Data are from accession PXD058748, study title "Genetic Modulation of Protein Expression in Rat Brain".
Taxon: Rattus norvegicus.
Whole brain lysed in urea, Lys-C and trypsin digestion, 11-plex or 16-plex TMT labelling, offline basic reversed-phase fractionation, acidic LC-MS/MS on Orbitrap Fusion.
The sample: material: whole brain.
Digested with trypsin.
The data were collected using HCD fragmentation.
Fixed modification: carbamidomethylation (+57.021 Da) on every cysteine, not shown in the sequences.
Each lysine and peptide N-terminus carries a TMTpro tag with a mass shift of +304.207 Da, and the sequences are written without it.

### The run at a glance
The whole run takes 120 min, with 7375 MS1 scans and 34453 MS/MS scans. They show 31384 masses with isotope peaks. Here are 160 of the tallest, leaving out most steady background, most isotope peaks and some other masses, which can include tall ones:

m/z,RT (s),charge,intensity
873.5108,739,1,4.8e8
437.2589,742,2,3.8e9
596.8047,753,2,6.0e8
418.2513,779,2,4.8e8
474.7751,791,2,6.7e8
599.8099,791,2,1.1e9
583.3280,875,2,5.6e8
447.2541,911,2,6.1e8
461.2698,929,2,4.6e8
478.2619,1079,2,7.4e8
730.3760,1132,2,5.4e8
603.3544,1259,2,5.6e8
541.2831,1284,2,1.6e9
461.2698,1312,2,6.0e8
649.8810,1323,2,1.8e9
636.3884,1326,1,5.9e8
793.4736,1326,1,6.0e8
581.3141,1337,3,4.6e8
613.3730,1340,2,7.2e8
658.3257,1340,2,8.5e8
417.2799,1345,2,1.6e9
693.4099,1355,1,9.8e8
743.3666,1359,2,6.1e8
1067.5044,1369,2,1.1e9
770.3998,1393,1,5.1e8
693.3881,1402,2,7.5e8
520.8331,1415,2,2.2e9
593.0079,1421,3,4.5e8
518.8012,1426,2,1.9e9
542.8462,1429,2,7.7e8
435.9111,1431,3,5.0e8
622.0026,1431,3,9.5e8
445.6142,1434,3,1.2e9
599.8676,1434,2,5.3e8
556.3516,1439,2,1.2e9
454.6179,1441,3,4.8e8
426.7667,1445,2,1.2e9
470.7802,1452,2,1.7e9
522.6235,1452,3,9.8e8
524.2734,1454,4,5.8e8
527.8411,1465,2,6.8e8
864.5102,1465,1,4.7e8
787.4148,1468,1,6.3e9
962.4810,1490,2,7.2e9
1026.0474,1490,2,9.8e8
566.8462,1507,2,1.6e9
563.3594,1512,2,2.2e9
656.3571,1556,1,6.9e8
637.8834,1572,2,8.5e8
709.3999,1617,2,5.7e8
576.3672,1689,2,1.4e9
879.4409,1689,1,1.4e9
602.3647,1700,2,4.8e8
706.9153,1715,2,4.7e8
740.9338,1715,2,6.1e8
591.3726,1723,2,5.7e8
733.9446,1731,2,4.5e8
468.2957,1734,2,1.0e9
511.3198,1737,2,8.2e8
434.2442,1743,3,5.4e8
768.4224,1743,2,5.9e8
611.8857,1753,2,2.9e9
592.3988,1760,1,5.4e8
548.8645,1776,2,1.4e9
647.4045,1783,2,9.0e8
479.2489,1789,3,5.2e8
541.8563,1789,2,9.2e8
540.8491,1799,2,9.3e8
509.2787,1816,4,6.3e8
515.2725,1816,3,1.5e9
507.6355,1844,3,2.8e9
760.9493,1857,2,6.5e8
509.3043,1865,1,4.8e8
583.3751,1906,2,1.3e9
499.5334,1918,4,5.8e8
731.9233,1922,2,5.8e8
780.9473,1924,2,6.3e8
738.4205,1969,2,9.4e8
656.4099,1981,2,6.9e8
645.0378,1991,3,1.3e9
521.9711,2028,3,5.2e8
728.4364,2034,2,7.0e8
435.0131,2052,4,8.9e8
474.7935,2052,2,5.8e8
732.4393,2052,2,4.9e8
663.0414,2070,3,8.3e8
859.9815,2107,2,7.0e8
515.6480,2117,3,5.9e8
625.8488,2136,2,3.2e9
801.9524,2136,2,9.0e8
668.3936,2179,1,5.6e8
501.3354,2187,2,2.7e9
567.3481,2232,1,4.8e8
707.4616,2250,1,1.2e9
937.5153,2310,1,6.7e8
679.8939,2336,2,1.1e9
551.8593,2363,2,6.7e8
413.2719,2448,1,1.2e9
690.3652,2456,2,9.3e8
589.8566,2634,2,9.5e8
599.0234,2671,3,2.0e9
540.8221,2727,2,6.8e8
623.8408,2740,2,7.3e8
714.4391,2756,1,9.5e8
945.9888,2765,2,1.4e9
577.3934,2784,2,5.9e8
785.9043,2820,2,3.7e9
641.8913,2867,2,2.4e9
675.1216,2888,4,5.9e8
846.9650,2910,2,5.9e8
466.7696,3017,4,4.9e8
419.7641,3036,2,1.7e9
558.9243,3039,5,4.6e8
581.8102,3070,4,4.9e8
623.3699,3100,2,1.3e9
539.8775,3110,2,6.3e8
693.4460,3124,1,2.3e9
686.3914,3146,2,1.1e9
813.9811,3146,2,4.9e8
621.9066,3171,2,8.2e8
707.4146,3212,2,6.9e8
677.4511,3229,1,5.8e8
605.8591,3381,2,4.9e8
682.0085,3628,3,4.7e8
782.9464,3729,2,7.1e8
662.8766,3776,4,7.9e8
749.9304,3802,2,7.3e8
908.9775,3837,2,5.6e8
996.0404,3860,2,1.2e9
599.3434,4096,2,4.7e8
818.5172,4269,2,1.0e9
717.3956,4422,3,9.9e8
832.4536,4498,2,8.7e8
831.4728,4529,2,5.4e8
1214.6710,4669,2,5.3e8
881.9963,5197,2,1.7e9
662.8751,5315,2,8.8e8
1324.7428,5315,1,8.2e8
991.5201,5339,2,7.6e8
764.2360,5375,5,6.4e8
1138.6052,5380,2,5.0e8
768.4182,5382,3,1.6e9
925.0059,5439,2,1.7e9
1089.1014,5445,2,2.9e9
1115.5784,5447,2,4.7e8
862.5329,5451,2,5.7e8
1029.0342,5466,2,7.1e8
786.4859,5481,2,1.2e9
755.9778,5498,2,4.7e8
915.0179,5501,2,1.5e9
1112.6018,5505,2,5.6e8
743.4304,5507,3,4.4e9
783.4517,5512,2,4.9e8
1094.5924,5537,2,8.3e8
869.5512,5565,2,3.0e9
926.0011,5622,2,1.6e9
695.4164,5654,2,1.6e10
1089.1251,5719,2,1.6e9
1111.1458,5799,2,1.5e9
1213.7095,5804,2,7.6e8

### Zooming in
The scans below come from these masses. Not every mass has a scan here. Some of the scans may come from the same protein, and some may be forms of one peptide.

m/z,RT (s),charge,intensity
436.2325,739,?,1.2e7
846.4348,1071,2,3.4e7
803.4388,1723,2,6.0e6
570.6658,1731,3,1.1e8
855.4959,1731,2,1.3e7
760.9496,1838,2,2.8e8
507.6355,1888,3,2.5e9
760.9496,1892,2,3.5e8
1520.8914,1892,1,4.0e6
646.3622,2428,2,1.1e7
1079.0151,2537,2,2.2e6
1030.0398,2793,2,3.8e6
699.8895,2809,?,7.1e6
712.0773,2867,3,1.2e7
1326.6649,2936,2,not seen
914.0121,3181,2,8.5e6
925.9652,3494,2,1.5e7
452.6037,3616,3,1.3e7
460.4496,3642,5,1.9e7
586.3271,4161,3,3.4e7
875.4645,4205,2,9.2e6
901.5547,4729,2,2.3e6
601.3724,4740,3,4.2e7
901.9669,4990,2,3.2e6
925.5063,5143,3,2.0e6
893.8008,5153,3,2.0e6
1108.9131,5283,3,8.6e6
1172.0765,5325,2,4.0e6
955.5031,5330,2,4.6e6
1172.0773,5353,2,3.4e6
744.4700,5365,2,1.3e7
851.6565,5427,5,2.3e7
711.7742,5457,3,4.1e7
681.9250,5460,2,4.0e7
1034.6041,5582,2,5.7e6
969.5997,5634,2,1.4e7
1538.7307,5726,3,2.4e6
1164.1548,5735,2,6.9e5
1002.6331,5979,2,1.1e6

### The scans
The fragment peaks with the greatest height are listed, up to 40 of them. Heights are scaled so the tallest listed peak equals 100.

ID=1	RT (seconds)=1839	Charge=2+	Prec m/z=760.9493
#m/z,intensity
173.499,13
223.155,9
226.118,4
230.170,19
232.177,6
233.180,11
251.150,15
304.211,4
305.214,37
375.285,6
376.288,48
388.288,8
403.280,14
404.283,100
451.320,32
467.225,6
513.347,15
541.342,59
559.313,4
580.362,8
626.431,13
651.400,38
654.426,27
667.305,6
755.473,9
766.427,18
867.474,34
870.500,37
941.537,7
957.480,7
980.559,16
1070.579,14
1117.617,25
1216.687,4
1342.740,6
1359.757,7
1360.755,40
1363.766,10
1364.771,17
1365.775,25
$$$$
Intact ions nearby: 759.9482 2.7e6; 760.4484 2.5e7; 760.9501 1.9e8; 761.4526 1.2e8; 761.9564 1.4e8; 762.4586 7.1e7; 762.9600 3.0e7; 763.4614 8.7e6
Possible sequences: {"VHLTDAEK": "99%"}
Protein: Hemoglobin subunit beta-2 (P11517) (or a close relative)
Fragment ions: 404.28 -> b(1) | 541.34 -> b(2) | 376.29 -> a(1) | 651.40 -> y(3) | 870.50 -> b(5) | 305.21 -> tag ion | 867.47 -> y(5) | 451.32 -> y(1) | 654.43 -> b(3) | 1117.62 -> y(7) | 766.43 -> y(4) | 980.56 -> y(6) | 251.15 -> int. HL | 513.35 -> a(2) | 1070.58 -> b(7) | 626.43 -> a(3) | 755.47 -> b(4) | 223.16 -> int. HL-28 | 580.36 -> y(2) | 941.54 -> b(6) | 467.23 -> int. HLTD | 559.31 -> y(7)^2

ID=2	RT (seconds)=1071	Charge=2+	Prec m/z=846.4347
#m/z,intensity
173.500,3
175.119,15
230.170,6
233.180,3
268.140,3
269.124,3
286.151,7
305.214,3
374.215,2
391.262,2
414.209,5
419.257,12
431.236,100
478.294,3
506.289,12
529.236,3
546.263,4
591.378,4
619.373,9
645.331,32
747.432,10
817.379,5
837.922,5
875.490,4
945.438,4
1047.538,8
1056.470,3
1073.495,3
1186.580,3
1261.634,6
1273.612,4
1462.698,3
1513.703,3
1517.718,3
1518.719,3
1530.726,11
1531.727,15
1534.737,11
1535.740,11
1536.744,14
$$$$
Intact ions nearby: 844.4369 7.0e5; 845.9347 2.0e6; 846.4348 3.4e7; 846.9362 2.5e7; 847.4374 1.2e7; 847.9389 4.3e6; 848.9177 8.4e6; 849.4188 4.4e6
Possible sequences: {"NSLQQGDVDGAQR": "99%"}
Protein: Proline-rich transmembrane protein 2 (Prrt2, D3ZFB6)
Fragment ions: 431.24 -> y(4) | 645.33 -> y(6) | 175.12 -> y(1) | 419.26 -> b(1) | 506.29 -> b(2) | 747.43 -> b(4) | 619.37 -> b(3) | 1047.54 -> b(7) | 286.15 -> y(2)-17 | 1261.63 -> b(9) | 817.38 -> y(8) | 837.92 -> prec-17^2 | 414.21 -> y(4)-17 | 546.26 -> y(5) | 875.49 -> b(5) | 591.38 -> a(3) | 945.44 -> y(9) | 1273.61 -> y(12) | 1073.50 -> y(10) | 305.21 -> tag ion | 478.29 -> a(2) | 1186.58 -> y(11) | 529.24 -> y(5)-17 | 1056.47 -> y(10)-17 | 374.22 -> y(3) | 391.26 -> a(1)

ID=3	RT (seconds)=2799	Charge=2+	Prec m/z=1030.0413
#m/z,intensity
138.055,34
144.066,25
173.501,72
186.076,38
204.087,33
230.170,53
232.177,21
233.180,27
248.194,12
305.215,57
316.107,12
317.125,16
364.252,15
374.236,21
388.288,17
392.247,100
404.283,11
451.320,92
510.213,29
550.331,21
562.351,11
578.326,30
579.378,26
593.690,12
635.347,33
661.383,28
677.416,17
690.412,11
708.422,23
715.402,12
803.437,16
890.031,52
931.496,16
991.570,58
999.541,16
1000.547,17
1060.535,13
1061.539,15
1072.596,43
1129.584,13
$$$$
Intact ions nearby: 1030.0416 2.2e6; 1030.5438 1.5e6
Possible sequences: {"SWGPAQEYQEQK": "99%"}
Protein: Capping protein regulator and myosin 1 linker 1 (Carmil1, A0A8I6A2B1)
Fragment ions: 392.25 -> b(1) | 451.32 -> y(1) | 305.22 -> tag ion | 635.35 -> b(3) | 578.33 -> b(2) | 579.38 -> y(2) | 708.42 -> y(3) | 550.33 -> a(2) | 1000.55 -> y(5)+i | 931.50 -> b(6) | 803.44 -> b(5) | 999.54 -> y(5) | 364.25 -> a(1) | 1061.54 -> b(7)+i | 1060.54 -> b(7) | 690.41 -> y(3)-18 | 562.35 -> y(2)-17

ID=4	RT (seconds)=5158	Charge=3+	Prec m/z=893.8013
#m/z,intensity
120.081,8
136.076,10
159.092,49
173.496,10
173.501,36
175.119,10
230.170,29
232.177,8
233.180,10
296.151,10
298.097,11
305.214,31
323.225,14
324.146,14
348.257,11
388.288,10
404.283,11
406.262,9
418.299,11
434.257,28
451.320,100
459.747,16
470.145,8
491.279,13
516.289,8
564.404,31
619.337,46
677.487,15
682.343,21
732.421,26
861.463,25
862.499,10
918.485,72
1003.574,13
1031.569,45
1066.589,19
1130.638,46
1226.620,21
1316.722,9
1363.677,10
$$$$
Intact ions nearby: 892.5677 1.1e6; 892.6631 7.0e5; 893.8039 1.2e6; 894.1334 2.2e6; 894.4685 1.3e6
Possible sequences: {"EGQIEGIVWHCGDGCLIK": "99%"}
Protein: RNA ligase 1 (Q6AXM9)
Fragment ions: 451.32 -> y(1) | 918.49 -> b(6) | 159.09 -> immonium W | 1130.64 -> b(8) | 619.34 -> b(3) | 1031.57 -> b(7) | 305.21 -> tag ion | 564.40 -> y(2) | 434.26 -> b(1) | 732.42 -> b(4) | 861.46 -> b(5) | 682.34 -> y(9)^2 | 1226.62 -> y(8) | 1066.59 -> y(7) | 677.49 -> y(3) | 324.15 -> int. WH | 1003.57 -> a(7) | 491.28 -> b(2) | 298.10 -> int. HC | 1363.68 -> y(9) | 296.15 -> int. WH-28 | 1316.72 -> b(9) | 406.26 -> a(1) | 470.15 -> int. HCGD

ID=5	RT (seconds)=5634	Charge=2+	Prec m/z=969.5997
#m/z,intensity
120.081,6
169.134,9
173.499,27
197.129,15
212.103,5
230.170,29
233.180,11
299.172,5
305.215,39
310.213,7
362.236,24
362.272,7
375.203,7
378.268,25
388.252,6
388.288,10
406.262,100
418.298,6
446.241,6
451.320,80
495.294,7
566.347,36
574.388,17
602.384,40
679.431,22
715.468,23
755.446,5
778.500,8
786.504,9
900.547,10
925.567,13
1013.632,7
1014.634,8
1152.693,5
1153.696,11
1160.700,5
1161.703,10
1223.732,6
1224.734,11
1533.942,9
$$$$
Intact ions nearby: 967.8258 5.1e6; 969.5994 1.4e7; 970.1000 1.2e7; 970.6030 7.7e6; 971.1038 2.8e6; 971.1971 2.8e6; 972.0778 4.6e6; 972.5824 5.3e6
Possible sequences: {"TPVIAGGIFVIDK": "99%"}
Protein: Polypeptide N-acetylgalactosaminyltransferase (Galnt16, F1LQN1)
Fragment ions: 406.26 -> b(1) | 451.32 -> y(1) | 602.38 -> b(3) | 305.22 -> tag ion | 566.35 -> y(2) | 378.27 -> a(1) | 715.47 -> b(4) | 679.43 -> y(3) | 574.39 -> a(3) | 197.13 -> int. PV | 925.57 -> y(5) | 900.55 -> b(7) | 169.13 -> int. PV-28 | 786.50 -> b(5) | 1014.63 -> b(8)+i | 778.50 -> y(4) | 310.21 -> int. PVI | 495.29 -> int. PVIAGG | 1013.63 -> b(8) | 375.20 -> int. GGIF | 120.08 -> immonium F | 1223.73 -> y(9) | 1160.70 -> b(9) | 299.17 -> int. IAGG | 1152.69 -> y(8)

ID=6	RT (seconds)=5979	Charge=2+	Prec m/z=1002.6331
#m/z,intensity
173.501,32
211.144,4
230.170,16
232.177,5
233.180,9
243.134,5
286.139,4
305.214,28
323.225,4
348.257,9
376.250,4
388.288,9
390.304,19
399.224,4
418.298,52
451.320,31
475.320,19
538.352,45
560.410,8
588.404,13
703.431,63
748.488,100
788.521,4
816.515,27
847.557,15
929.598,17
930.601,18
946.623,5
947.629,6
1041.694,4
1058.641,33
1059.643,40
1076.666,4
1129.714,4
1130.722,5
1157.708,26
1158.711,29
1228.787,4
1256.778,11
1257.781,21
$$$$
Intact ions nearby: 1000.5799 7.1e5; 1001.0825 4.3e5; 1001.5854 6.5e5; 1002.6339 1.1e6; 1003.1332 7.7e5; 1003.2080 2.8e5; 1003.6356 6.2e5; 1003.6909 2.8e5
Possible sequences: {"LGLDILEVVPISK": "99%"}
Protein: Probable ATP-dependent RNA helicase DHX40 (Dhx40, Q5XI69)
Fragment ions: 748.49 -> y(4) | 703.43 -> b(4) | 418.30 -> b(1) | 538.35 -> y(2) | 1059.64 -> b(7)+i | 1058.64 -> b(7) | 451.32 -> y(1) | 1158.71 -> b(8)+i | 305.21 -> tag ion | 816.52 -> b(5) | 1157.71 -> b(8) | 475.32 -> b(2) | 390.30 -> a(1) | 930.60 -> b(6)+i | 929.60 -> b(6) | 847.56 -> y(5) | 588.40 -> b(3) | 1256.78 -> b(9) | 560.41 -> a(3) | 947.63 -> y(6)+i | 1130.72 -> a(8)+i | 946.62 -> y(6) | 243.13 -> int. LE | 399.22 -> int. GLDI | 1129.71 -> a(8) | 286.14 -> int. GLD | 211.14 -> int. PI | 788.52 -> a(5) | 1228.79 -> a(9)

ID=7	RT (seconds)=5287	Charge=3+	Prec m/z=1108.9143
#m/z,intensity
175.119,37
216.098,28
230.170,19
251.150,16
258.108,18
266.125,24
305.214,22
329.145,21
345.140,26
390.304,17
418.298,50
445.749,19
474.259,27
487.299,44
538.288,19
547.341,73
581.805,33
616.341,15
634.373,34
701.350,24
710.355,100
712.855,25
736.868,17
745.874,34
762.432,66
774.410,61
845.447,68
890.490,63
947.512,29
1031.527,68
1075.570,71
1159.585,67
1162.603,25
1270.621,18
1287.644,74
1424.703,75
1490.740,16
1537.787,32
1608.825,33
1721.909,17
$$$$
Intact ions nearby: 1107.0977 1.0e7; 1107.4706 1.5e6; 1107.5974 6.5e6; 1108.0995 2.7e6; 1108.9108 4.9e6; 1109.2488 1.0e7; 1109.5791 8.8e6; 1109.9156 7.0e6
Possible sequences: {"LESQQGQSQEALLALHQQWAGTEAQLR": "99%"}
Protein: Myosin phosphatase Rho interacting protein (Mprip, A0A0G2JUR5)
Fragment ions: 1424.70 -> y(12) | 1287.64 -> y(11) | 547.34 -> b(2) | 1075.57 -> b(7) | 845.45 -> y(8) | 1031.53 -> y(9) | 1159.59 -> y(10) | 762.43 -> b(4) | 890.49 -> b(5) | 774.41 -> y(7) | 418.30 -> b(1) | 487.30 -> y(4) | 175.12 -> y(1) | 634.37 -> b(3) | 1608.83 -> y(14) | 1537.79 -> y(13) | 947.51 -> b(6) | 216.10 -> int. SQ | 345.14 -> int. ESQ | 1162.60 -> b(8) | 712.86 -> y(12)^2 | 266.13 -> int. HQ | 305.21 -> tag ion | 329.15 -> int. QEA | 1270.62 -> y(11)-17 | 258.11 -> int. QE | 1721.91 -> y(15) | 390.30 -> a(1) | 251.15 -> int. LH | 1490.74 -> b(11) | 616.34 -> y(5)

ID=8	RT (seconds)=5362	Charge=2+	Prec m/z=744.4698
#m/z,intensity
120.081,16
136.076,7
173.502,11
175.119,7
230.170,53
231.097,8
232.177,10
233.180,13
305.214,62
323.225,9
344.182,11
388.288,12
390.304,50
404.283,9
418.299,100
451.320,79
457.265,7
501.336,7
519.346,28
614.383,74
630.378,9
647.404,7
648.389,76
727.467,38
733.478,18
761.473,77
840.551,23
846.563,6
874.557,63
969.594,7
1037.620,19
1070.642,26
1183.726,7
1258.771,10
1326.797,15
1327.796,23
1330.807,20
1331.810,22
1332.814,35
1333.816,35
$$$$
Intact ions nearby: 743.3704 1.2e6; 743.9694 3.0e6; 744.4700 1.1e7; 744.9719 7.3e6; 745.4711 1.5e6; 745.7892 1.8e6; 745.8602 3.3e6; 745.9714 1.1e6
Possible sequences: {"ITELLYK": "80%", "LTEILYK": "20%"}
The I/L forms fit the peaks equally well.
Protein: Leucine-rich PPR motif-containing protein, mitochondrial (Lrpprc, Q5SGE0)
Fragment ions (first sequence): 418.30 -> b(1) | 451.32 -> y(1) | 761.47 -> b(4) | 648.39 -> b(3) | 614.38 -> y(2) | 874.56 -> b(5) | 305.21 -> tag ion | 390.30 -> a(1) | 727.47 -> y(3) | 519.35 -> b(2) | 1070.64 -> y(6) | 840.55 -> y(4) | 1037.62 -> b(6) | 733.48 -> a(4) | 344.18 -> int. TEL | 630.38 -> b(3)-18 | 231.10 -> int. TE | 501.34 -> b(2)-18 | 969.59 -> y(5) | 457.27 -> int. TELL | 136.08 -> immonium Y | 846.56 -> a(5)

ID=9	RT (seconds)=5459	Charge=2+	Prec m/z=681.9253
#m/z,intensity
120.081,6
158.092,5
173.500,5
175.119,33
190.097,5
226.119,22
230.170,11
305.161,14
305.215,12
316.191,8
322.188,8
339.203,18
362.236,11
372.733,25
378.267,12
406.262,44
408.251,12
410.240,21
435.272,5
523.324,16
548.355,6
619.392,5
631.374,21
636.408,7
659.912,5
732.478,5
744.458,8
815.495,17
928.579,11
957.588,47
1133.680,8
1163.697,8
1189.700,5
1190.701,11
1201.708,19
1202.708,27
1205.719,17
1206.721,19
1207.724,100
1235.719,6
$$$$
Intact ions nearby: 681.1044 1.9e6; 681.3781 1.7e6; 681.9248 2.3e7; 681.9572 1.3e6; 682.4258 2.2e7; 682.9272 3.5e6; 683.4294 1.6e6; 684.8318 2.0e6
Possible sequences: {"TPQLALIFR": "99%"}
Protein: a variant or close relative of Guanine deaminase (Gda, Q9WTT6)
Fragment ions: 957.59 -> y(8) | 406.26 -> b(1) | 175.12 -> y(1) | 410.24 -> int. PQLA | 631.37 -> b(3) | 339.20 -> int. PQL | 815.50 -> b(5) | 523.32 -> int. PQLAL | 305.16 -> y(2)-17 | 305.22 -> tag ion | 378.27 -> a(1) | 928.58 -> b(6) | 322.19 -> y(2) | 744.46 -> b(4) | 636.41 -> int. PQLALI | 120.08 -> immonium F | 548.36 -> y(4) | 158.09 -> y(1)-17 | 619.39 -> y(5) | 732.48 -> y(6) | 435.27 -> y(3)

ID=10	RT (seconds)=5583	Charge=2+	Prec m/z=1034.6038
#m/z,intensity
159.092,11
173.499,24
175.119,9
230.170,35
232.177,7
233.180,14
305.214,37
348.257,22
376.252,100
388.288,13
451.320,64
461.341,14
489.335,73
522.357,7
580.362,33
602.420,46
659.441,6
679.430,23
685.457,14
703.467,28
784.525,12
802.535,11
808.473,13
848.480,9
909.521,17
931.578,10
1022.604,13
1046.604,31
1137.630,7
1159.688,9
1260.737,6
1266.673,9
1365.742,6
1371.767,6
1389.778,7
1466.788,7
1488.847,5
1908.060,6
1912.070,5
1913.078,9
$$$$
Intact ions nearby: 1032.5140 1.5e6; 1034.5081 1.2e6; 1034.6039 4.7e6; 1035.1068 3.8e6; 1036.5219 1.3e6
Possible sequences: {"AILTVEDLTEVEK": "99%"}
Protein: Capping protein regulator and myosin 1 linker 1 (Carmil1, A0A8I6A2B1)
Fragment ions: 376.25 -> b(1) | 489.34 -> b(2) | 451.32 -> y(1) | 602.42 -> b(3) | 305.21 -> tag ion | 580.36 -> y(2) | 1046.60 -> b(7) | 703.47 -> b(4) | 679.43 -> y(3) | 348.26 -> a(1) | 909.52 -> y(5) | 685.46 -> b(4)-18 | 461.34 -> a(2) | 808.47 -> y(4) | 1022.60 -> y(6) | 784.53 -> b(5)-18 | 802.54 -> b(5) | 931.58 -> b(6) | 1266.67 -> y(8) | 1159.69 -> b(8) | 1466.79 -> y(10) | 1389.78 -> b(10) | 1137.63 -> y(7) | 1260.74 -> b(9) | 1365.74 -> y(9) | 1371.77 -> b(10)-18 | 1488.85 -> b(11)

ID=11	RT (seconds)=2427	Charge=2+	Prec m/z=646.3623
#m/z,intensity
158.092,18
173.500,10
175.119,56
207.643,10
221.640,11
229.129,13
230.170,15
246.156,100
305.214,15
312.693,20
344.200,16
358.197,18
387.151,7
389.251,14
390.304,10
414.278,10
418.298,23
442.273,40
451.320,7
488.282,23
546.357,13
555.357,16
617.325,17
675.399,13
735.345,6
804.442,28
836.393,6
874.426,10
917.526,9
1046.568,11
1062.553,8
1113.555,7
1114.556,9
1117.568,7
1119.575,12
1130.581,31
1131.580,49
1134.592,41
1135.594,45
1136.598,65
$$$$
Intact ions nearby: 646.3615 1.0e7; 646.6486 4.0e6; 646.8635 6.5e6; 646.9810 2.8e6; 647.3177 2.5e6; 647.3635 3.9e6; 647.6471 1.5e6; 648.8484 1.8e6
Possible sequences: {"LQEELEAR": "99%"}
Protein: Myosin phosphatase Rho interacting protein (Mprip, A0A0G2JUR5)
Fragment ions: 246.16 -> y(2) | 175.12 -> y(1) | 804.44 -> b(4) | 418.30 -> b(1) | 488.28 -> y(4) | 158.09 -> y(1)-17 | 617.33 -> y(5) | 305.21 -> tag ion | 546.36 -> b(2) | 675.40 -> b(3) | 229.13 -> y(2)-17 | 1046.57 -> b(6) | 874.43 -> y(7) | 390.30 -> a(1) | 917.53 -> b(5) | 387.15 -> int. QEE

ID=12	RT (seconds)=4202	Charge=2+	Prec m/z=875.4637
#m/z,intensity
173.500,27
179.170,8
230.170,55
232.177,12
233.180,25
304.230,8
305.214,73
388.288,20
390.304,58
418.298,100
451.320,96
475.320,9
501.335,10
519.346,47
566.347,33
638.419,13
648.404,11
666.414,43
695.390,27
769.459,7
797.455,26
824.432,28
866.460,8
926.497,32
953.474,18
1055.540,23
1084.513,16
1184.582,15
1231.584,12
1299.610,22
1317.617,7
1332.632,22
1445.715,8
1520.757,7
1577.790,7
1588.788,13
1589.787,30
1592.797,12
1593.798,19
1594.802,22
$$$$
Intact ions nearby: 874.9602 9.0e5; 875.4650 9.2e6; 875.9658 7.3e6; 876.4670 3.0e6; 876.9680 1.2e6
Possible sequences: {"LTFMEEEDK": "99%"}
Protein: Dipeptidyl peptidase 3 (Dpp3, O55096)
Fragment ions: 418.30 -> b(1) | 451.32 -> y(1) | 305.21 -> tag ion | 390.30 -> a(1) | 519.35 -> b(2) | 666.41 -> b(3) | 566.35 -> y(2) | 926.50 -> b(5) | 824.43 -> y(4) | 695.39 -> y(3) | 797.46 -> b(4) | 1055.54 -> b(6) | 1332.63 -> y(8) | 1299.61 -> b(8) | 953.47 -> y(5) | 1084.51 -> y(6) | 1184.58 -> b(7) | 638.42 -> a(3) | 1231.58 -> y(7) | 648.40 -> b(3)-18 | 501.34 -> b(2)-18 | 866.46 -> prec-18^2 | 769.46 -> a(4)

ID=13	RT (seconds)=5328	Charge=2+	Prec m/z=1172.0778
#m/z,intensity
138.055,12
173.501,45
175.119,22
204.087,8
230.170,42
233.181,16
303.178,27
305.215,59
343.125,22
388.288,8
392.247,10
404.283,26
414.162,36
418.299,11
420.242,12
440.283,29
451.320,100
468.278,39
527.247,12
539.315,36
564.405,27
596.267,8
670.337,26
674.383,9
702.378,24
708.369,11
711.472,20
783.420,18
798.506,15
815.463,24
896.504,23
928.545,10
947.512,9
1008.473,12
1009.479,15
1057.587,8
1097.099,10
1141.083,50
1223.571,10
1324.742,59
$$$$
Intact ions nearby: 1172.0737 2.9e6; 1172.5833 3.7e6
Possible sequences: {"YAYLLESTM(ox)NEYIEQR": "99%"}
Protein: Glutamate receptor 2 (Gria2, P19491) (or a close relative)
Fragment ions: 305.22 -> tag ion | 468.28 -> b(1) | 539.32 -> b(2) | 440.28 -> a(1) | 303.18 -> y(2) | 702.38 -> b(3) | 815.46 -> b(4) | 175.12 -> y(1) | 708.37 -> y(5) | 928.55 -> b(5) | 674.38 -> a(3) | 1057.59 -> b(6)

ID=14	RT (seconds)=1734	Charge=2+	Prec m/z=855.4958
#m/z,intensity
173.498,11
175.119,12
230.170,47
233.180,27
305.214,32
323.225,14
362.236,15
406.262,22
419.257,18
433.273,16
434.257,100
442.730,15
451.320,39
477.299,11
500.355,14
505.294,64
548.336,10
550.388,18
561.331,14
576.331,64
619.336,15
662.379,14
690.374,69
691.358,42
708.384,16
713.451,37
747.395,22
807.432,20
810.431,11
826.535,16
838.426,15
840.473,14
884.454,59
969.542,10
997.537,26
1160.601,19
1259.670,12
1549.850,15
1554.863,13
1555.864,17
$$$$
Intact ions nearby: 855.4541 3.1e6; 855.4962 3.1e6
Possible sequences: {"GAQEGHIYVK": "99%"}
Protein: Opalin (Opalin, A0ABK0LHC2)
Fragment ions: 690.37 -> b(4) | 884.45 -> b(6) | 451.32 -> y(1) | 713.45 -> y(3) | 305.21 -> tag ion | 997.54 -> b(7) | 747.40 -> b(5) | 1160.60 -> b(8) | 550.39 -> y(2) | 433.27 -> b(2) | 826.54 -> y(4) | 442.73 -> b(6)^2 | 362.24 -> b(1) | 561.33 -> b(3) | 662.38 -> a(4) | 1259.67 -> b(9) | 969.54 -> a(7)

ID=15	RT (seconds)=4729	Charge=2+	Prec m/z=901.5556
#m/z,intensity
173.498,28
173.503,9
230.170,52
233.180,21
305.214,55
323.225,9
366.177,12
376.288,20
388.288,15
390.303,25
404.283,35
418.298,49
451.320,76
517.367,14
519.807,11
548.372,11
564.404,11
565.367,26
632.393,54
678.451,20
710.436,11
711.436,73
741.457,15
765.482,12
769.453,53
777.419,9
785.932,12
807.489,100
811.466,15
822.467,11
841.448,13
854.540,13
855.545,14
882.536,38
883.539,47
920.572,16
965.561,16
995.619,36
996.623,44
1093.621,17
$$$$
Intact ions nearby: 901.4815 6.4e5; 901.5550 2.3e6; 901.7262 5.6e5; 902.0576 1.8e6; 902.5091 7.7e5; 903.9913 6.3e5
Possible sequences: {"VLDHLIPGTTK": "99%"}
Protein: Mitochondrial inner membrane protein Mpv17 (Mpv17, Q5BK62)
Fragment ions: 807.49 -> y(5) | 451.32 -> y(1) | 305.21 -> tag ion | 632.39 -> b(3) | 769.45 -> b(4) | 996.62 -> b(6)+i | 882.54 -> b(5) | 995.62 -> b(6) | 404.28 -> b(1) | 376.29 -> a(1) | 920.57 -> y(6) | 741.46 -> a(4) | 517.37 -> b(2) | 855.55 -> a(5)+i | 854.54 -> a(5) | 366.18 -> int. LDH | 710.44 -> y(4)

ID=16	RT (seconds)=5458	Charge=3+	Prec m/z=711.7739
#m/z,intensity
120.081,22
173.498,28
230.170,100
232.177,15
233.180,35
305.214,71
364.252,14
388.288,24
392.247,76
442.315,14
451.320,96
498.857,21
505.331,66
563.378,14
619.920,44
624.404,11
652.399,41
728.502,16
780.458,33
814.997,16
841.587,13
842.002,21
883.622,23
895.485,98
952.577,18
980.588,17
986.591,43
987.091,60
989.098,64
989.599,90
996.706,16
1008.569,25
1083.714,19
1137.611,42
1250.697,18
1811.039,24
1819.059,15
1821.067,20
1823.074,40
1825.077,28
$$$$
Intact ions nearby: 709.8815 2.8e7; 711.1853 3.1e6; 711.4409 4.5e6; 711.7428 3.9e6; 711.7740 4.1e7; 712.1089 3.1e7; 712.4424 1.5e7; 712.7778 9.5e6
Possible sequences: {"SLFQDLELKK": "99%"}
Protein: Glutamate receptor 2 (Gria2, P19491)
Fragment ions: 895.49 -> b(5) | 451.32 -> y(1) | 392.25 -> b(1) | 305.21 -> tag ion | 505.33 -> b(2) | 619.92 -> y(5)^2 | 1137.61 -> b(7) | 652.40 -> b(3) | 780.46 -> b(4) | 1008.57 -> b(6) | 883.62 -> y(2) | 120.08 -> immonium F | 498.86 -> y(3)^2 | 842.00 -> b(9)^2 | 1250.70 -> b(8) | 815.00 -> y(8)^2 | 996.71 -> y(3) | 364.25 -> a(1) | 563.38 -> y(4)^2 | 442.32 -> y(2)^2 | 624.40 -> a(3)

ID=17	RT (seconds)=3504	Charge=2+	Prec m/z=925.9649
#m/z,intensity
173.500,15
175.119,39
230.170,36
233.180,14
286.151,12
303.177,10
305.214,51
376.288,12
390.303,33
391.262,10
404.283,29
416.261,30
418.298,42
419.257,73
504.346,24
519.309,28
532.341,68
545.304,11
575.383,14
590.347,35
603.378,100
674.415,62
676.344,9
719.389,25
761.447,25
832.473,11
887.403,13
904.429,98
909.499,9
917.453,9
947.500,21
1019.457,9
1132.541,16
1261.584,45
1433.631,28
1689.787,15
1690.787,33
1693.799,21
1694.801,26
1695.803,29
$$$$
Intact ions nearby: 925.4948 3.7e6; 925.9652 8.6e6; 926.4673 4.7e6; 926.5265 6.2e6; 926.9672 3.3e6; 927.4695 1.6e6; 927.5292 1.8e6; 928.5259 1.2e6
Possible sequences: {"IGDELDNNMELQR": "99%"}
Protein: Apoptosis regulator BAX (rCG_54570, A6JB36)
Fragment ions: 904.43 -> y(7) | 305.21 -> tag ion | 1261.58 -> y(10) | 418.30 -> b(1) | 175.12 -> y(1) | 590.35 -> b(3) | 390.30 -> a(1) | 416.26 -> y(3) | 1433.63 -> y(12) | 719.39 -> b(4) | 947.50 -> b(6) | 1132.54 -> y(9) | 887.40 -> y(7)-17 | 286.15 -> y(2)-17 | 832.47 -> b(5) | 545.30 -> y(4) | 303.18 -> y(2) | 1019.46 -> y(8) | 676.34 -> y(5) | 917.45 -> prec-17^2

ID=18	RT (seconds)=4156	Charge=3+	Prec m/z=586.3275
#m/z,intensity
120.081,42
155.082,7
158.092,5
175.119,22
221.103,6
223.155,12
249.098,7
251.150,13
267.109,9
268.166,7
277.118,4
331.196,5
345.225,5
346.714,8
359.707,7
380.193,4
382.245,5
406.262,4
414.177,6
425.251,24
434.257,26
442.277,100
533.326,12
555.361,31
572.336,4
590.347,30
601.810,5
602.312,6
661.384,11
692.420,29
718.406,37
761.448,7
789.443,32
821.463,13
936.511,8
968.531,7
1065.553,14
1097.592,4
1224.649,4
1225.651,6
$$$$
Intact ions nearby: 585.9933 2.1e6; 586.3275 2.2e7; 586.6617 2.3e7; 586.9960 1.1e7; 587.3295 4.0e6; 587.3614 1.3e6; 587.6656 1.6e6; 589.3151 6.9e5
Possible sequences: {"EVGAGAFEHLPGLR": "99%"}
Protein: Trophoblast glycoprotein (Tpbg, Q5PQV5)
Fragment ions: 442.28 -> y(4) | 120.08 -> immonium F | 718.41 -> b(5) | 789.44 -> b(6) | 555.36 -> y(5) | 590.35 -> b(3) | 692.42 -> y(6) | 434.26 -> b(1) | 425.25 -> y(4)-17 | 175.12 -> y(1) | 1065.55 -> b(8) | 251.15 -> int. HL | 821.46 -> y(7) | 533.33 -> b(2) | 223.16 -> int. HL-28 | 661.38 -> b(4) | 267.11 -> int. EH | 346.71 -> y(6)^2 | 936.51 -> b(7) | 761.45 -> a(6) | 249.10 -> int. EH-18 | 268.17 -> int. LPG | 968.53 -> y(8) | 155.08 -> int. PG | 602.31 -> b(9)^2+i | 1225.65 -> y(12)+i | 414.18 -> int. FEH | 601.81 -> b(9)^2 | 158.09 -> y(1)-17 | 345.23 -> y(3) | 1224.65 -> y(12) | 277.12 -> int. FE | 380.19 -> int. EHL | 406.26 -> a(1) | 572.34 -> b(3)-18

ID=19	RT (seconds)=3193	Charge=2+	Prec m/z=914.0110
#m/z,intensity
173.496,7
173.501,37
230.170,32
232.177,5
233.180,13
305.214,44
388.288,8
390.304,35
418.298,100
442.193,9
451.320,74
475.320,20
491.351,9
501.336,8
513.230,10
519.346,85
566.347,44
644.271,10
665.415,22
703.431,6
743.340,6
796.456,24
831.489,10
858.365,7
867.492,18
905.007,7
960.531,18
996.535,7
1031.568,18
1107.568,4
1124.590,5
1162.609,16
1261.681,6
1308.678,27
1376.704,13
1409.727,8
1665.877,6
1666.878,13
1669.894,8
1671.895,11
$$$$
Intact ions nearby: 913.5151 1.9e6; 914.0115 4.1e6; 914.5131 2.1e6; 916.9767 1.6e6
Possible sequences: {"LTPSQEAMVDK": "99%"}
Protein: Ryanodine receptor 2 (Ryr2, B0LPN4)
Fragment ions: 418.30 -> b(1) | 519.35 -> b(2) | 451.32 -> y(1) | 305.21 -> tag ion | 566.35 -> y(2) | 390.30 -> a(1) | 1308.68 -> y(9) | 796.46 -> y(4) | 665.42 -> y(3) | 1031.57 -> b(7) | 960.53 -> b(6) | 867.49 -> y(5) | 1162.61 -> b(8) | 1376.70 -> b(10) | 644.27 -> int. PSQEAM | 513.23 -> int. PSQEA | 831.49 -> b(5) | 491.35 -> a(2) | 442.19 -> int. PSQE | 1409.73 -> y(10) | 501.34 -> b(2)-18 | 996.54 -> y(6) | 905.01 -> prec-18^2 | 1261.68 -> b(9) | 703.43 -> b(4) | 1124.59 -> y(7) | 1107.57 -> y(7)-17

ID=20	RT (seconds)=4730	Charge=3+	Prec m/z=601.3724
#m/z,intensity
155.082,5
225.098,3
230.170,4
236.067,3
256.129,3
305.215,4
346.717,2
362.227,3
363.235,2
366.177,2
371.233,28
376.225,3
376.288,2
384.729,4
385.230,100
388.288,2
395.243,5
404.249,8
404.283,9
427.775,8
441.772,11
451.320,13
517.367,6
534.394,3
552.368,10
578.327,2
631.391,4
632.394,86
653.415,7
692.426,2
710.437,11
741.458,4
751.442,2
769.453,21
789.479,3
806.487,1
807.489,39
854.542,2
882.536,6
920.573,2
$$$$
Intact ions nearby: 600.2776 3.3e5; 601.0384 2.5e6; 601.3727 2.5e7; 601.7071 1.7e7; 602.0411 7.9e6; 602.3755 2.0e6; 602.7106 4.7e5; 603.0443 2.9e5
The same neutral mass as scan 15, in a different charge state and at about the same time. The peaks in common include scan 15's b(2), b(3), b(4), b(5), y(1), y(4), y(5) and y(6).
Possible sequences: {"VLDHLIPGTTK": "99%"}
Protein: Mitochondrial inner membrane protein Mpv17 (Mpv17, Q5BK62)
Fragment ions: 385.23 -> b(4)^2 | 632.39 -> b(3) | 807.49 -> y(5) | 769.45 -> b(4) | 451.32 -> y(1) | 441.77 -> b(5)^2 | 710.44 -> y(4) | 552.37 -> y(2) | 404.28 -> b(1) | 404.25 -> y(5)^2 | 653.42 -> y(3) | 517.37 -> b(2) | 882.54 -> b(5) | 395.24 -> y(5)-18^2 | 155.08 -> int. PG | 305.22 -> tag ion | 741.46 -> a(4) | 789.48 -> y(5)-18 | 376.23 -> b(4)-18^2 | 256.13 -> int. PGT | 376.29 -> a(1) | 854.54 -> a(5) | 920.57 -> y(6) | 346.72 -> y(4)-18^2 | 692.43 -> y(4)-18 | 751.44 -> b(4)-18 | 366.18 -> int. LDH

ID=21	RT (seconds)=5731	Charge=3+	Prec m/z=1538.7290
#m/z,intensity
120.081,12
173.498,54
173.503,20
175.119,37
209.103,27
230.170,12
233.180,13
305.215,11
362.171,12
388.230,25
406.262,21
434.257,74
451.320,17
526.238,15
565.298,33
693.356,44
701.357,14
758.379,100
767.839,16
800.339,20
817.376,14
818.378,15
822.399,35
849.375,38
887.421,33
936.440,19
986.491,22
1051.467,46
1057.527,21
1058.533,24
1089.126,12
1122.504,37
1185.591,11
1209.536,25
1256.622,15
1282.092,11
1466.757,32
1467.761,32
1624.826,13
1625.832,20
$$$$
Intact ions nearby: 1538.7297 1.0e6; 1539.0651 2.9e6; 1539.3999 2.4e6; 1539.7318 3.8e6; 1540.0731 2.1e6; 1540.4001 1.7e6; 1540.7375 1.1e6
Possible sequences: {"EMQENDASM(ox)QNVVFDYLHATAFQGTPLAQAVEGPSENVR": "99%"}
Protein: Cytochrome b-c1 complex subunit 1, mitochondrial (Uqcrc1, Q68FY0)
Fragment ions: 758.38 -> y(7) | 434.26 -> b(1) | 1051.47 -> b(6) | 693.36 -> b(3) | 1122.50 -> b(7) | 175.12 -> y(1) | 822.40 -> b(4) | 565.30 -> b(2) | 887.42 -> y(8) | 1467.76 -> y(14)+i | 1466.76 -> y(14) | 209.10 -> int. HA | 388.23 -> y(3) | 1209.54 -> b(8) | 1058.53 -> y(10)+i | 986.49 -> y(9) | 1057.53 -> y(10) | 406.26 -> a(1) | 1625.83 -> y(16)+i | 936.44 -> b(5) | 1256.62 -> y(12) | 701.36 -> y(6) | 1624.83 -> y(16) | 362.17 -> int. VFD | 120.08 -> immonium F | 305.22 -> tag ion | 1185.59 -> y(11)

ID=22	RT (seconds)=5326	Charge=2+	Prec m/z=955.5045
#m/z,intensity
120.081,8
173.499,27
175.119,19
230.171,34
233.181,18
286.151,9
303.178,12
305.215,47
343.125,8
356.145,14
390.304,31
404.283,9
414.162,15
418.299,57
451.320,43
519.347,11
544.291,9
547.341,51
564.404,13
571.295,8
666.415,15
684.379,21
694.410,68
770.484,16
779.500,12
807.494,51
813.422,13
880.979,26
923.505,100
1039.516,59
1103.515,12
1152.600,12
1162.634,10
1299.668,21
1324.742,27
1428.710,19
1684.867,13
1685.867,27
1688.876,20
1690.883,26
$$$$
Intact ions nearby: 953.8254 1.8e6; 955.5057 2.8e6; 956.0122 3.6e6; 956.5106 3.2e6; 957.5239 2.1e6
Possible sequences: {"LEFLPEEIGQM(ox)QR": "99%"}
Protein: Leucine-rich repeat-containing protein 7 (Lrrc7, P70587)
Fragment ions: 923.51 -> prec-64^2 | 694.41 -> b(3) | 1039.52 -> y(9)-64 | 418.30 -> b(1) | 547.34 -> b(2) | 807.49 -> b(4) | 305.22 -> tag ion | 390.30 -> a(1) | 1299.67 -> y(11)-64 | 684.38 -> y(6)-64 | 175.12 -> y(1) | 1428.71 -> y(12)-64 | 666.42 -> a(3) | 356.15 -> int. PEE | 813.42 -> y(7)-64 | 303.18 -> y(2) | 1152.60 -> y(10)-64 | 1103.52 -> y(9) | 779.50 -> a(4) | 519.35 -> a(2) | 1162.63 -> b(7) | 286.15 -> y(2)-17 | 571.30 -> y(5)-64 | 120.08 -> immonium F

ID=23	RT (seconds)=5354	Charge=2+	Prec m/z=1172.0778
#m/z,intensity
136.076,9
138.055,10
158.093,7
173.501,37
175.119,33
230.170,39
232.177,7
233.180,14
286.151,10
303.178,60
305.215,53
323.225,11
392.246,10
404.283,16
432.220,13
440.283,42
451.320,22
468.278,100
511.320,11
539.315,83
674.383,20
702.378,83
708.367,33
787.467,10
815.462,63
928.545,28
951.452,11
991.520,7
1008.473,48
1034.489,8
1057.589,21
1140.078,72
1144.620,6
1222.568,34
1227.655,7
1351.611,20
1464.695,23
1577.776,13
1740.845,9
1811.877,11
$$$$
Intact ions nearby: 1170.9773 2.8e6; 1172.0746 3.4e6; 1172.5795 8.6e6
Same precursor as scan 13 and at about the same time. Shared peaks include that scan's b(2), b(3), b(4), b(5), b(6), y(1), y(2) and y(5).
Possible sequences: {"YAYLLESTM(ox)NEYIEQR": "99%"}
Protein: Glutamate receptor 2 (Gria2, P19491) (or a close relative)
Fragment ions: 468.28 -> b(1) | 539.32 -> b(2) | 702.38 -> b(3) | 1140.08 -> prec-64^2 | 815.46 -> b(4) | 303.18 -> y(2) | 305.22 -> tag ion | 440.28 -> a(1) | 1222.57 -> y(10)-64 | 708.37 -> y(5) | 175.12 -> y(1) | 928.55 -> b(5) | 1464.70 -> y(12)-64 | 1057.59 -> b(6) | 1351.61 -> y(11)-64 | 674.38 -> a(3) | 1577.78 -> y(13)-64 | 432.22 -> y(3) | 511.32 -> a(2) | 1811.88 -> y(15)-64 | 951.45 -> y(7) | 286.15 -> y(2)-17 | 787.47 -> a(4) | 1740.85 -> y(14)-64 | 136.08 -> immonium Y | 1034.49 -> y(8)-64 | 158.09 -> y(1)-17 | 1227.66 -> b(8)-18 | 1144.62 -> b(7)

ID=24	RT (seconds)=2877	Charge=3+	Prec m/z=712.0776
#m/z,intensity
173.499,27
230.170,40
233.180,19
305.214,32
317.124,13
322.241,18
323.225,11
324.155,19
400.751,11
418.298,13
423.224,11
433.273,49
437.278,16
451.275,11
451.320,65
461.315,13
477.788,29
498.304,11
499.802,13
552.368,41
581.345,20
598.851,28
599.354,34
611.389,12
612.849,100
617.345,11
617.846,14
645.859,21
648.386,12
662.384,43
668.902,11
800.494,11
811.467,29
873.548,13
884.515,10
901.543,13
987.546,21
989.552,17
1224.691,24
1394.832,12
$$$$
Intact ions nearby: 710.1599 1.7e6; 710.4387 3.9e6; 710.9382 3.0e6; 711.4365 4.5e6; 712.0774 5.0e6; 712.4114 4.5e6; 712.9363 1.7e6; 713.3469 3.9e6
Possible sequences: {"RPLETPPEVVCTK": "99%"}
Protein: NOVA alternative splicing regulator 2 (Nova2, F1M4H5)
Fragment ions: 612.85 -> b(8)^2 | 451.32 -> y(1) | 662.38 -> b(9)^2 | 552.37 -> y(2) | 305.21 -> tag ion | 811.47 -> y(4) | 1224.69 -> b(8) | 324.16 -> int. PPE | 617.85 -> y(8)^2+i | 499.80 -> b(6)^2 | 461.32 -> b(1) | 873.55 -> a(5) | 901.54 -> b(5) | 451.28 -> b(5)^2 | 400.75 -> b(4)^2 | 800.49 -> b(4) | 423.22 -> int. PPEV | 617.35 -> y(8)^2 | 884.52 -> b(5)-17

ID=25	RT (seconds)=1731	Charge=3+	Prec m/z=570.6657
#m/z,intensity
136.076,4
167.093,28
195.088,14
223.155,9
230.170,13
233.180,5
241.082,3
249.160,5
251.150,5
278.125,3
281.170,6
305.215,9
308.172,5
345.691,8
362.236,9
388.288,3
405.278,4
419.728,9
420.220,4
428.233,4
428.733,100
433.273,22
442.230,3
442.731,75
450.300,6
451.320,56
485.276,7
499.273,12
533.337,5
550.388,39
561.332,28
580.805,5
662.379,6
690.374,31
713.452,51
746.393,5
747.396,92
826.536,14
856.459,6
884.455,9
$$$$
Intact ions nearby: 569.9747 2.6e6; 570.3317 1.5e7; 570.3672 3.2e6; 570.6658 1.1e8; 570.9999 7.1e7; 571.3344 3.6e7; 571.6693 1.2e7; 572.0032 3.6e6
Same neutral mass as scan 14, at another charge and at about the same time. Shared peaks include that scan's b(4), b(5), b(6), b(6)^2, y(1), y(2), y(3) and y(4).
Possible sequences: {"GAQEGHIYVK": "99%"}
Protein: Opalin (Opalin, A0ABK0LHC2)
Fragment ions: 747.40 -> b(5) | 442.73 -> b(6)^2 | 451.32 -> y(1) | 713.45 -> y(3) | 550.39 -> y(2) | 690.37 -> b(4) | 561.33 -> b(3) | 167.09 -> int. GH-28 | 433.27 -> b(2) | 195.09 -> int. GH | 826.54 -> y(4) | 499.27 -> b(7)^2 | 223.16 -> int. HI-28 | 884.46 -> b(6) | 305.22 -> tag ion | 362.24 -> b(1) | 662.38 -> a(4) | 856.46 -> a(6) | 308.17 -> int. GHI | 533.34 -> a(3) | 580.81 -> b(8)^2 | 251.15 -> int. HI | 405.28 -> a(2) | 136.08 -> immonium Y

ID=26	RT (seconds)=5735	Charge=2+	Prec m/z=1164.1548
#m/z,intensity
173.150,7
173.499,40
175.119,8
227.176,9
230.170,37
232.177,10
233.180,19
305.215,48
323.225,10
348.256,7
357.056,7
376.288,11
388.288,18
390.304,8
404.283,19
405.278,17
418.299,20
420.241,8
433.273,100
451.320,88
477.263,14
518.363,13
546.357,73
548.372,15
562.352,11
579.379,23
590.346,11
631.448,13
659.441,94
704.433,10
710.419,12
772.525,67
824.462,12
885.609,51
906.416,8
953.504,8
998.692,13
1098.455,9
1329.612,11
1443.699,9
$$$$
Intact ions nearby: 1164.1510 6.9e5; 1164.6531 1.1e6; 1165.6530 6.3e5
Possible sequences: {"QLILLLCSEENMQK": "99%"}
Protein: Leucine-rich PPR motif-containing protein, mitochondrial (Lrpprc, Q5SGE0)
Fragment ions: 433.27 -> b(1) | 659.44 -> b(3) | 451.32 -> y(1) | 546.36 -> b(2) | 772.53 -> b(4) | 885.61 -> b(5) | 305.22 -> tag ion | 579.38 -> y(2) | 405.28 -> a(1) | 518.36 -> a(2) | 998.69 -> b(6) | 631.45 -> a(3) | 710.42 -> y(3) | 824.46 -> y(4) | 562.35 -> y(2)-17 | 1329.61 -> y(8) | 227.18 -> int. LI | 953.50 -> y(5)

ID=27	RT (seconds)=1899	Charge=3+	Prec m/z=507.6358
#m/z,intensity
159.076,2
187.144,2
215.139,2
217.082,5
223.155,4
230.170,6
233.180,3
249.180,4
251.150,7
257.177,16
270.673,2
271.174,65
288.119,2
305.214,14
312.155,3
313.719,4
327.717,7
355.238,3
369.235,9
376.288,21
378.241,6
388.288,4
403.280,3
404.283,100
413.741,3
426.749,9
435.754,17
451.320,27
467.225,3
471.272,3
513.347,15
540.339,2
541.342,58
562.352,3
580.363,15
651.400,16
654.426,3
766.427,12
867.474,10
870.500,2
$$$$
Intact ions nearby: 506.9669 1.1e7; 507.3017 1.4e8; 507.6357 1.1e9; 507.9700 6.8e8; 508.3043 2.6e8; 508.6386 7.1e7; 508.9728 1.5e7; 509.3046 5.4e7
The same neutral mass as scan 1, in a different charge state. Recurring here: that scan's b(2), b(3), b(5), y(1), y(2), y(3), y(4) and y(5).
Possible sequences: {"VHLTDAEK": "99%"}
Protein: Hemoglobin subunit beta-2 (P11517) (or a close relative)
Fragment ions: 404.28 -> b(1) | 271.17 -> b(2)^2 | 541.34 -> b(2) | 451.32 -> y(1) | 376.29 -> a(1) | 435.75 -> b(5)^2 | 651.40 -> y(3) | 513.35 -> a(2) | 580.36 -> y(2) | 305.21 -> tag ion | 766.43 -> y(4) | 867.47 -> y(5) | 426.75 -> b(5)-18^2 | 369.24 -> b(4)-18^2 | 251.15 -> int. HL | 327.72 -> b(3)^2 | 378.24 -> b(4)^2 | 217.08 -> int. TD | 223.16 -> int. HL-28 | 562.35 -> y(2)-18 | 467.23 -> int. HLTD | 471.27 -> b(6)^2 | 654.43 -> b(3) | 187.14 -> int. LT-28 | 215.14 -> int. LT | 288.12 -> int. TDA | 870.50 -> b(5)

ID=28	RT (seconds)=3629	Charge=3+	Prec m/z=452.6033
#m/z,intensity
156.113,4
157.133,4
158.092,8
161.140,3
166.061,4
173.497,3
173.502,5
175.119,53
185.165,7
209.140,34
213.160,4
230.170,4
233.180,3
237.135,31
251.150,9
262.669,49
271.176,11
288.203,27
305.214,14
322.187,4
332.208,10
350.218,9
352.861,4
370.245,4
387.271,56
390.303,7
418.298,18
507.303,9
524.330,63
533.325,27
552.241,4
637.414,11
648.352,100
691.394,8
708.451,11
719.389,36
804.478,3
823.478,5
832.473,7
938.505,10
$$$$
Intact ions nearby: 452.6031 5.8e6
Possible sequences: {"LDDAIHVLR": "99%"}
Protein: Transcription factor 12 (Tcf12, P51514) (or a close relative)
Fragment ions: 648.35 -> b(3) | 524.33 -> y(4) | 387.27 -> y(3) | 175.12 -> y(1) | 262.67 -> y(4)^2 | 719.39 -> b(4) | 209.14 -> int. HV-28 | 237.14 -> int. HV | 288.20 -> y(2) | 533.33 -> b(2) | 418.30 -> b(1) | 305.21 -> tag ion | 637.41 -> y(5) | 708.45 -> y(6) | 271.18 -> y(2)-17 | 938.51 -> y(8) | 350.22 -> int. IHV | 507.30 -> y(4)-17 | 251.15 -> int. IH | 691.39 -> a(4) | 158.09 -> y(1)-17 | 185.17 -> int. VL-28 | 390.30 -> a(1) | 832.47 -> b(5) | 823.48 -> y(7) | 322.19 -> int. AIH | 213.16 -> int. VL | 370.25 -> y(3)-17 | 804.48 -> a(5)

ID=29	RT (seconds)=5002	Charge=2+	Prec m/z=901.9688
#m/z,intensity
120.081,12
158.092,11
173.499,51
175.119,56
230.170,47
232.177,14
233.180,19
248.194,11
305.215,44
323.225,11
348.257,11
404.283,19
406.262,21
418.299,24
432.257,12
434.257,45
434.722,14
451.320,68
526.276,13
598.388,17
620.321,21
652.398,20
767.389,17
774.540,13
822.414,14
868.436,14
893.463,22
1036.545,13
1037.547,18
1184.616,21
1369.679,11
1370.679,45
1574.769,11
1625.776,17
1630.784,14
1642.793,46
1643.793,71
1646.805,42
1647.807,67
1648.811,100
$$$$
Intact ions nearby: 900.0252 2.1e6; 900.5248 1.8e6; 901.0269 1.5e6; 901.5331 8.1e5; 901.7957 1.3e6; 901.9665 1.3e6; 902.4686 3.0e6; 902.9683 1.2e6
Possible sequences: {"EGEFTLSAMTSGIR": "99%"}
Protein: Myosin phosphatase Rho interacting protein (Mprip, A0A0G2JUR5)
Fragment ions: 175.12 -> y(1) | 434.26 -> b(1) | 305.22 -> tag ion | 893.46 -> prec-17^2 | 406.26 -> a(1) | 620.32 -> b(3) | 767.39 -> b(4) | 868.44 -> b(5) | 822.41 -> y(8) | 1036.55 -> y(10) | 120.08 -> immonium F | 432.26 -> y(4) | 158.09 -> y(1)-17 | 1369.68 -> y(13)

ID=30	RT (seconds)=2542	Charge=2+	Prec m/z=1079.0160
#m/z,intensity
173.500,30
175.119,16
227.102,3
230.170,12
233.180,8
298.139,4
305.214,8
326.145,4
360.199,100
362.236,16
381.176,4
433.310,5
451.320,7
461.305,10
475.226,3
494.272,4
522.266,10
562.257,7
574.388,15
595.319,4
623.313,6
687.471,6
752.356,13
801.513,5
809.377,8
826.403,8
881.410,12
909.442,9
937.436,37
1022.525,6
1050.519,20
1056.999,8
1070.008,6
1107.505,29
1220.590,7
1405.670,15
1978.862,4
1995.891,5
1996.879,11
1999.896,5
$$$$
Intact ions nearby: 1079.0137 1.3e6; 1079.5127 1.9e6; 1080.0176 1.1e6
Possible sequences: {"GCTEGQLPEATFSDGQR": "99%"}
Protein: WD repeat-containing protein 81 (Wdr81, D4A929)
Fragment ions: 360.20 -> y(3) | 937.44 -> b(6) | 1107.51 -> y(10) | 1050.52 -> b(7) | 362.24 -> b(1) | 175.12 -> y(1) | 1405.67 -> y(13) | 752.36 -> b(4) | 881.41 -> y(8) | 522.27 -> b(2) | 909.44 -> a(6) | 305.21 -> tag ion | 809.38 -> b(5) | 1220.59 -> y(11) | 562.26 -> y(5) | 1070.01 -> prec-18^2 | 623.31 -> b(3) | 1022.53 -> a(7) | 595.32 -> a(3) | 494.27 -> a(2) | 298.14 -> int. PEA | 475.23 -> y(4) | 227.10 -> int. PE

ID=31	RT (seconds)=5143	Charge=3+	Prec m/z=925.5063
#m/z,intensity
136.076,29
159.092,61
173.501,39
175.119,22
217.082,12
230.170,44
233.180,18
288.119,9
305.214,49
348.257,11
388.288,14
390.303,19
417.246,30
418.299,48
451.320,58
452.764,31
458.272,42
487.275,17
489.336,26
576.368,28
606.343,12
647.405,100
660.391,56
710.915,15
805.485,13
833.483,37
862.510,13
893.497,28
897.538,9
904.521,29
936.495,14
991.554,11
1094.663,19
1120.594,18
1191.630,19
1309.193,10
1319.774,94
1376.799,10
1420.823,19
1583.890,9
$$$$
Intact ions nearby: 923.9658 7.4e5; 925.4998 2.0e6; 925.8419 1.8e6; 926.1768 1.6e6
Possible sequences: {"LASAWASEAYTPQGFKPVSR": "99%"}
Protein: Cytochrome c oxidase subunit 7A2-like, mitochondrial (Cox7a2l, A0A8I6GHX2)
Fragment ions: 647.41 -> b(4) | 1319.77 -> y(9) | 159.09 -> immonium W | 660.39 -> y(9)^2 | 305.21 -> tag ion | 418.30 -> b(1) | 458.27 -> y(4) | 833.48 -> b(5) | 136.08 -> immonium Y | 904.52 -> b(6) | 576.37 -> b(3) | 489.34 -> b(2) | 175.12 -> y(1) | 390.30 -> a(1) | 1191.63 -> b(9) | 1094.66 -> y(7) | 1420.82 -> y(10) | 1120.59 -> b(8) | 710.92 -> y(10)^2 | 805.49 -> a(5) | 862.51 -> int. PQGFK | 217.08 -> int. SE | 991.55 -> b(7) | 1583.89 -> y(11) | 288.12 -> int. ASE

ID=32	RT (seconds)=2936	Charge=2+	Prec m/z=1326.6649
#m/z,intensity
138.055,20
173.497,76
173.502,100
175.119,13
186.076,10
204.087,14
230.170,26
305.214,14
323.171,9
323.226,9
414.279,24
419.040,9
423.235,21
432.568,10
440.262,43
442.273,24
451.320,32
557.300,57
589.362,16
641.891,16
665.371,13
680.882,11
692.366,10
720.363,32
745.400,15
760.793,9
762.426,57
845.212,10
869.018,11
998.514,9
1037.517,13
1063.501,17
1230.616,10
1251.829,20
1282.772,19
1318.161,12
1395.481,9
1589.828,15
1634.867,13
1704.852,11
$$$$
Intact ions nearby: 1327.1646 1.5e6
Possible sequences: {"HDYVEDSSEGGLSPLPPQPPAR": "90%"}
Protein: Protein bassoon (Bsn, O88778)
Fragment ions: 557.30 -> b(2) | 762.43 -> y(7) | 440.26 -> y(4) | 720.36 -> b(3) | 442.27 -> b(1) | 414.28 -> a(1) | 423.24 -> y(4)-17 | 1063.50 -> b(6) | 745.40 -> y(7)-17 | 1589.83 -> y(16) | 305.21 -> tag ion | 665.37 -> y(6) | 175.12 -> y(1) | 1318.16 -> prec-17^2 | 1704.85 -> y(17) | 692.37 -> a(3) | 323.17 -> int. PPQ

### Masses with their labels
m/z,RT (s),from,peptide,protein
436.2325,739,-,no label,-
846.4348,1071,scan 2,NSLQQGDVDGAQR,Prrt2
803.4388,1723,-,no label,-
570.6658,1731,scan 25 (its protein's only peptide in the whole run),GAQEGHIYVK,Opalin (rests on one peptide)
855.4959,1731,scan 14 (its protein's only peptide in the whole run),GAQEGHIYVK,Opalin (rests on one peptide)
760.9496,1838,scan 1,VHLTDAEK,Hemoglobin subunit beta-2 (P11517) (or a close relative)
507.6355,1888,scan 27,VHLTDAEK,Hemoglobin subunit beta-2 (P11517) (or a close relative)
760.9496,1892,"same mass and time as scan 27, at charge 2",VHLTDAEK,Hemoglobin subunit beta-2 (P11517) (or a close relative)
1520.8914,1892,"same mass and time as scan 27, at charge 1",VHLTDAEK,Hemoglobin subunit beta-2 (P11517) (or a close relative)
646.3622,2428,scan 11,LQEELEAR,Mprip
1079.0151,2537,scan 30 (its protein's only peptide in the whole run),GCTEGQLPEATFSDGQR,Wdr81 (rests on one peptide)
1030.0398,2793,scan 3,SWGPAQEYQEQK,Carmil1
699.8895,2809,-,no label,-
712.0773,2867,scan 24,RPLETPPEVVCTK,Nova2
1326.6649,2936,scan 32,HDYVEDSSEGGLSPLPPQPPAR,Bsn
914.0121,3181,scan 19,LTPSQEAMVDK,Ryr2
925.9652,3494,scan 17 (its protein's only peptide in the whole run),IGDELDNNMELQR,Apoptosis regulator BAX (A6JB36) (rests on one peptide)
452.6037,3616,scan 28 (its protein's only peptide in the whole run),LDDAIHVLR,Tcf12 (or a close relative) (rests on one peptide)
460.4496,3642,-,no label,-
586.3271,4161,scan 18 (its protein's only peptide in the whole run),EVGAGAFEHLPGLR,Tpbg (rests on one peptide)
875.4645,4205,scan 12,LTFMEEEDK,Dpp3
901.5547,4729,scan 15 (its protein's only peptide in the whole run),VLDHLIPGTTK,Mpv17 (rests on one peptide)
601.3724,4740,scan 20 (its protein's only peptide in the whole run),VLDHLIPGTTK,Mpv17 (rests on one peptide)
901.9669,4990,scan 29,EGEFTLSAMTSGIR,Mprip
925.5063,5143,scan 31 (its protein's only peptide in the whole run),LASAWASEAYTPQGFKPVSR,Cox7a2l (rests on one peptide)
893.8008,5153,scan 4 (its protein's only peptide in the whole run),EGQIEGIVWHCGDGCLIK,RNA ligase 1 (Q6AXM9) (rests on one peptide)
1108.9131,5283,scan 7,LESQQGQSQEALLALHQQWAGTEAQLR,Mprip
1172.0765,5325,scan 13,YAYLLESTM(ox)NEYIEQR,Gria2 (or a close relative)
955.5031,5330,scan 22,LEFLPEEIGQM(ox)QR,Lrrc7
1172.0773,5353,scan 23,YAYLLESTM(ox)NEYIEQR,Gria2 (or a close relative)
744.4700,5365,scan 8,ITELLYK (I or L uncertain),Lrpprc
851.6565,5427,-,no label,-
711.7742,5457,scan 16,SLFQDLELKK,Gria2
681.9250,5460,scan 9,TPQLALIFR,a variant or close relative of Gda
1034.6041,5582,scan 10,AILTVEDLTEVEK,Carmil1
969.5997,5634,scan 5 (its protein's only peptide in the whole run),TPVIAGGIFVIDK,Galnt16 (rests on one peptide)
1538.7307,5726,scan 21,EMQENDASM(ox)QNVVFDYLHATAFQGTPLAQAVEGPSENVR,Uqcrc1
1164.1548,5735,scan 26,QLILLLCSEENMQK,Lrpprc
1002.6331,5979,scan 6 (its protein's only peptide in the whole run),LGLDILEVVPISK,Dhx40 (rests on one peptide)

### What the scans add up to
- Scans 3 and 10: 2 peptides of Capping protein regulator and myosin 1 linker 1 (Carmil1, A0A8I6A2B1). These scans cover residues 894-906 and 1384-1395 of its 1423 residues.
- Scans 7, 11 and 29: 3 peptides of Myosin phosphatase Rho interacting protein (Mprip, A0A0G2JUR5). These scans cover residues 580-593, 1086-1093 and 1403-1429 of its 2428 residues.
- Scans 8 and 26: 2 peptides of Leucine-rich PPR motif-containing protein, mitochondrial (Lrpprc, Q5SGE0). These scans cover residues 559-565 and 683-696 of its 1392 residues.
- Scans 13, 16 and 23: 2 peptides of Glutamate receptor 2 (Gria2, P19491). These scans cover residues 194-203 and 721-736 of its 883 residues. 1 of the peptides could also come from a close relative.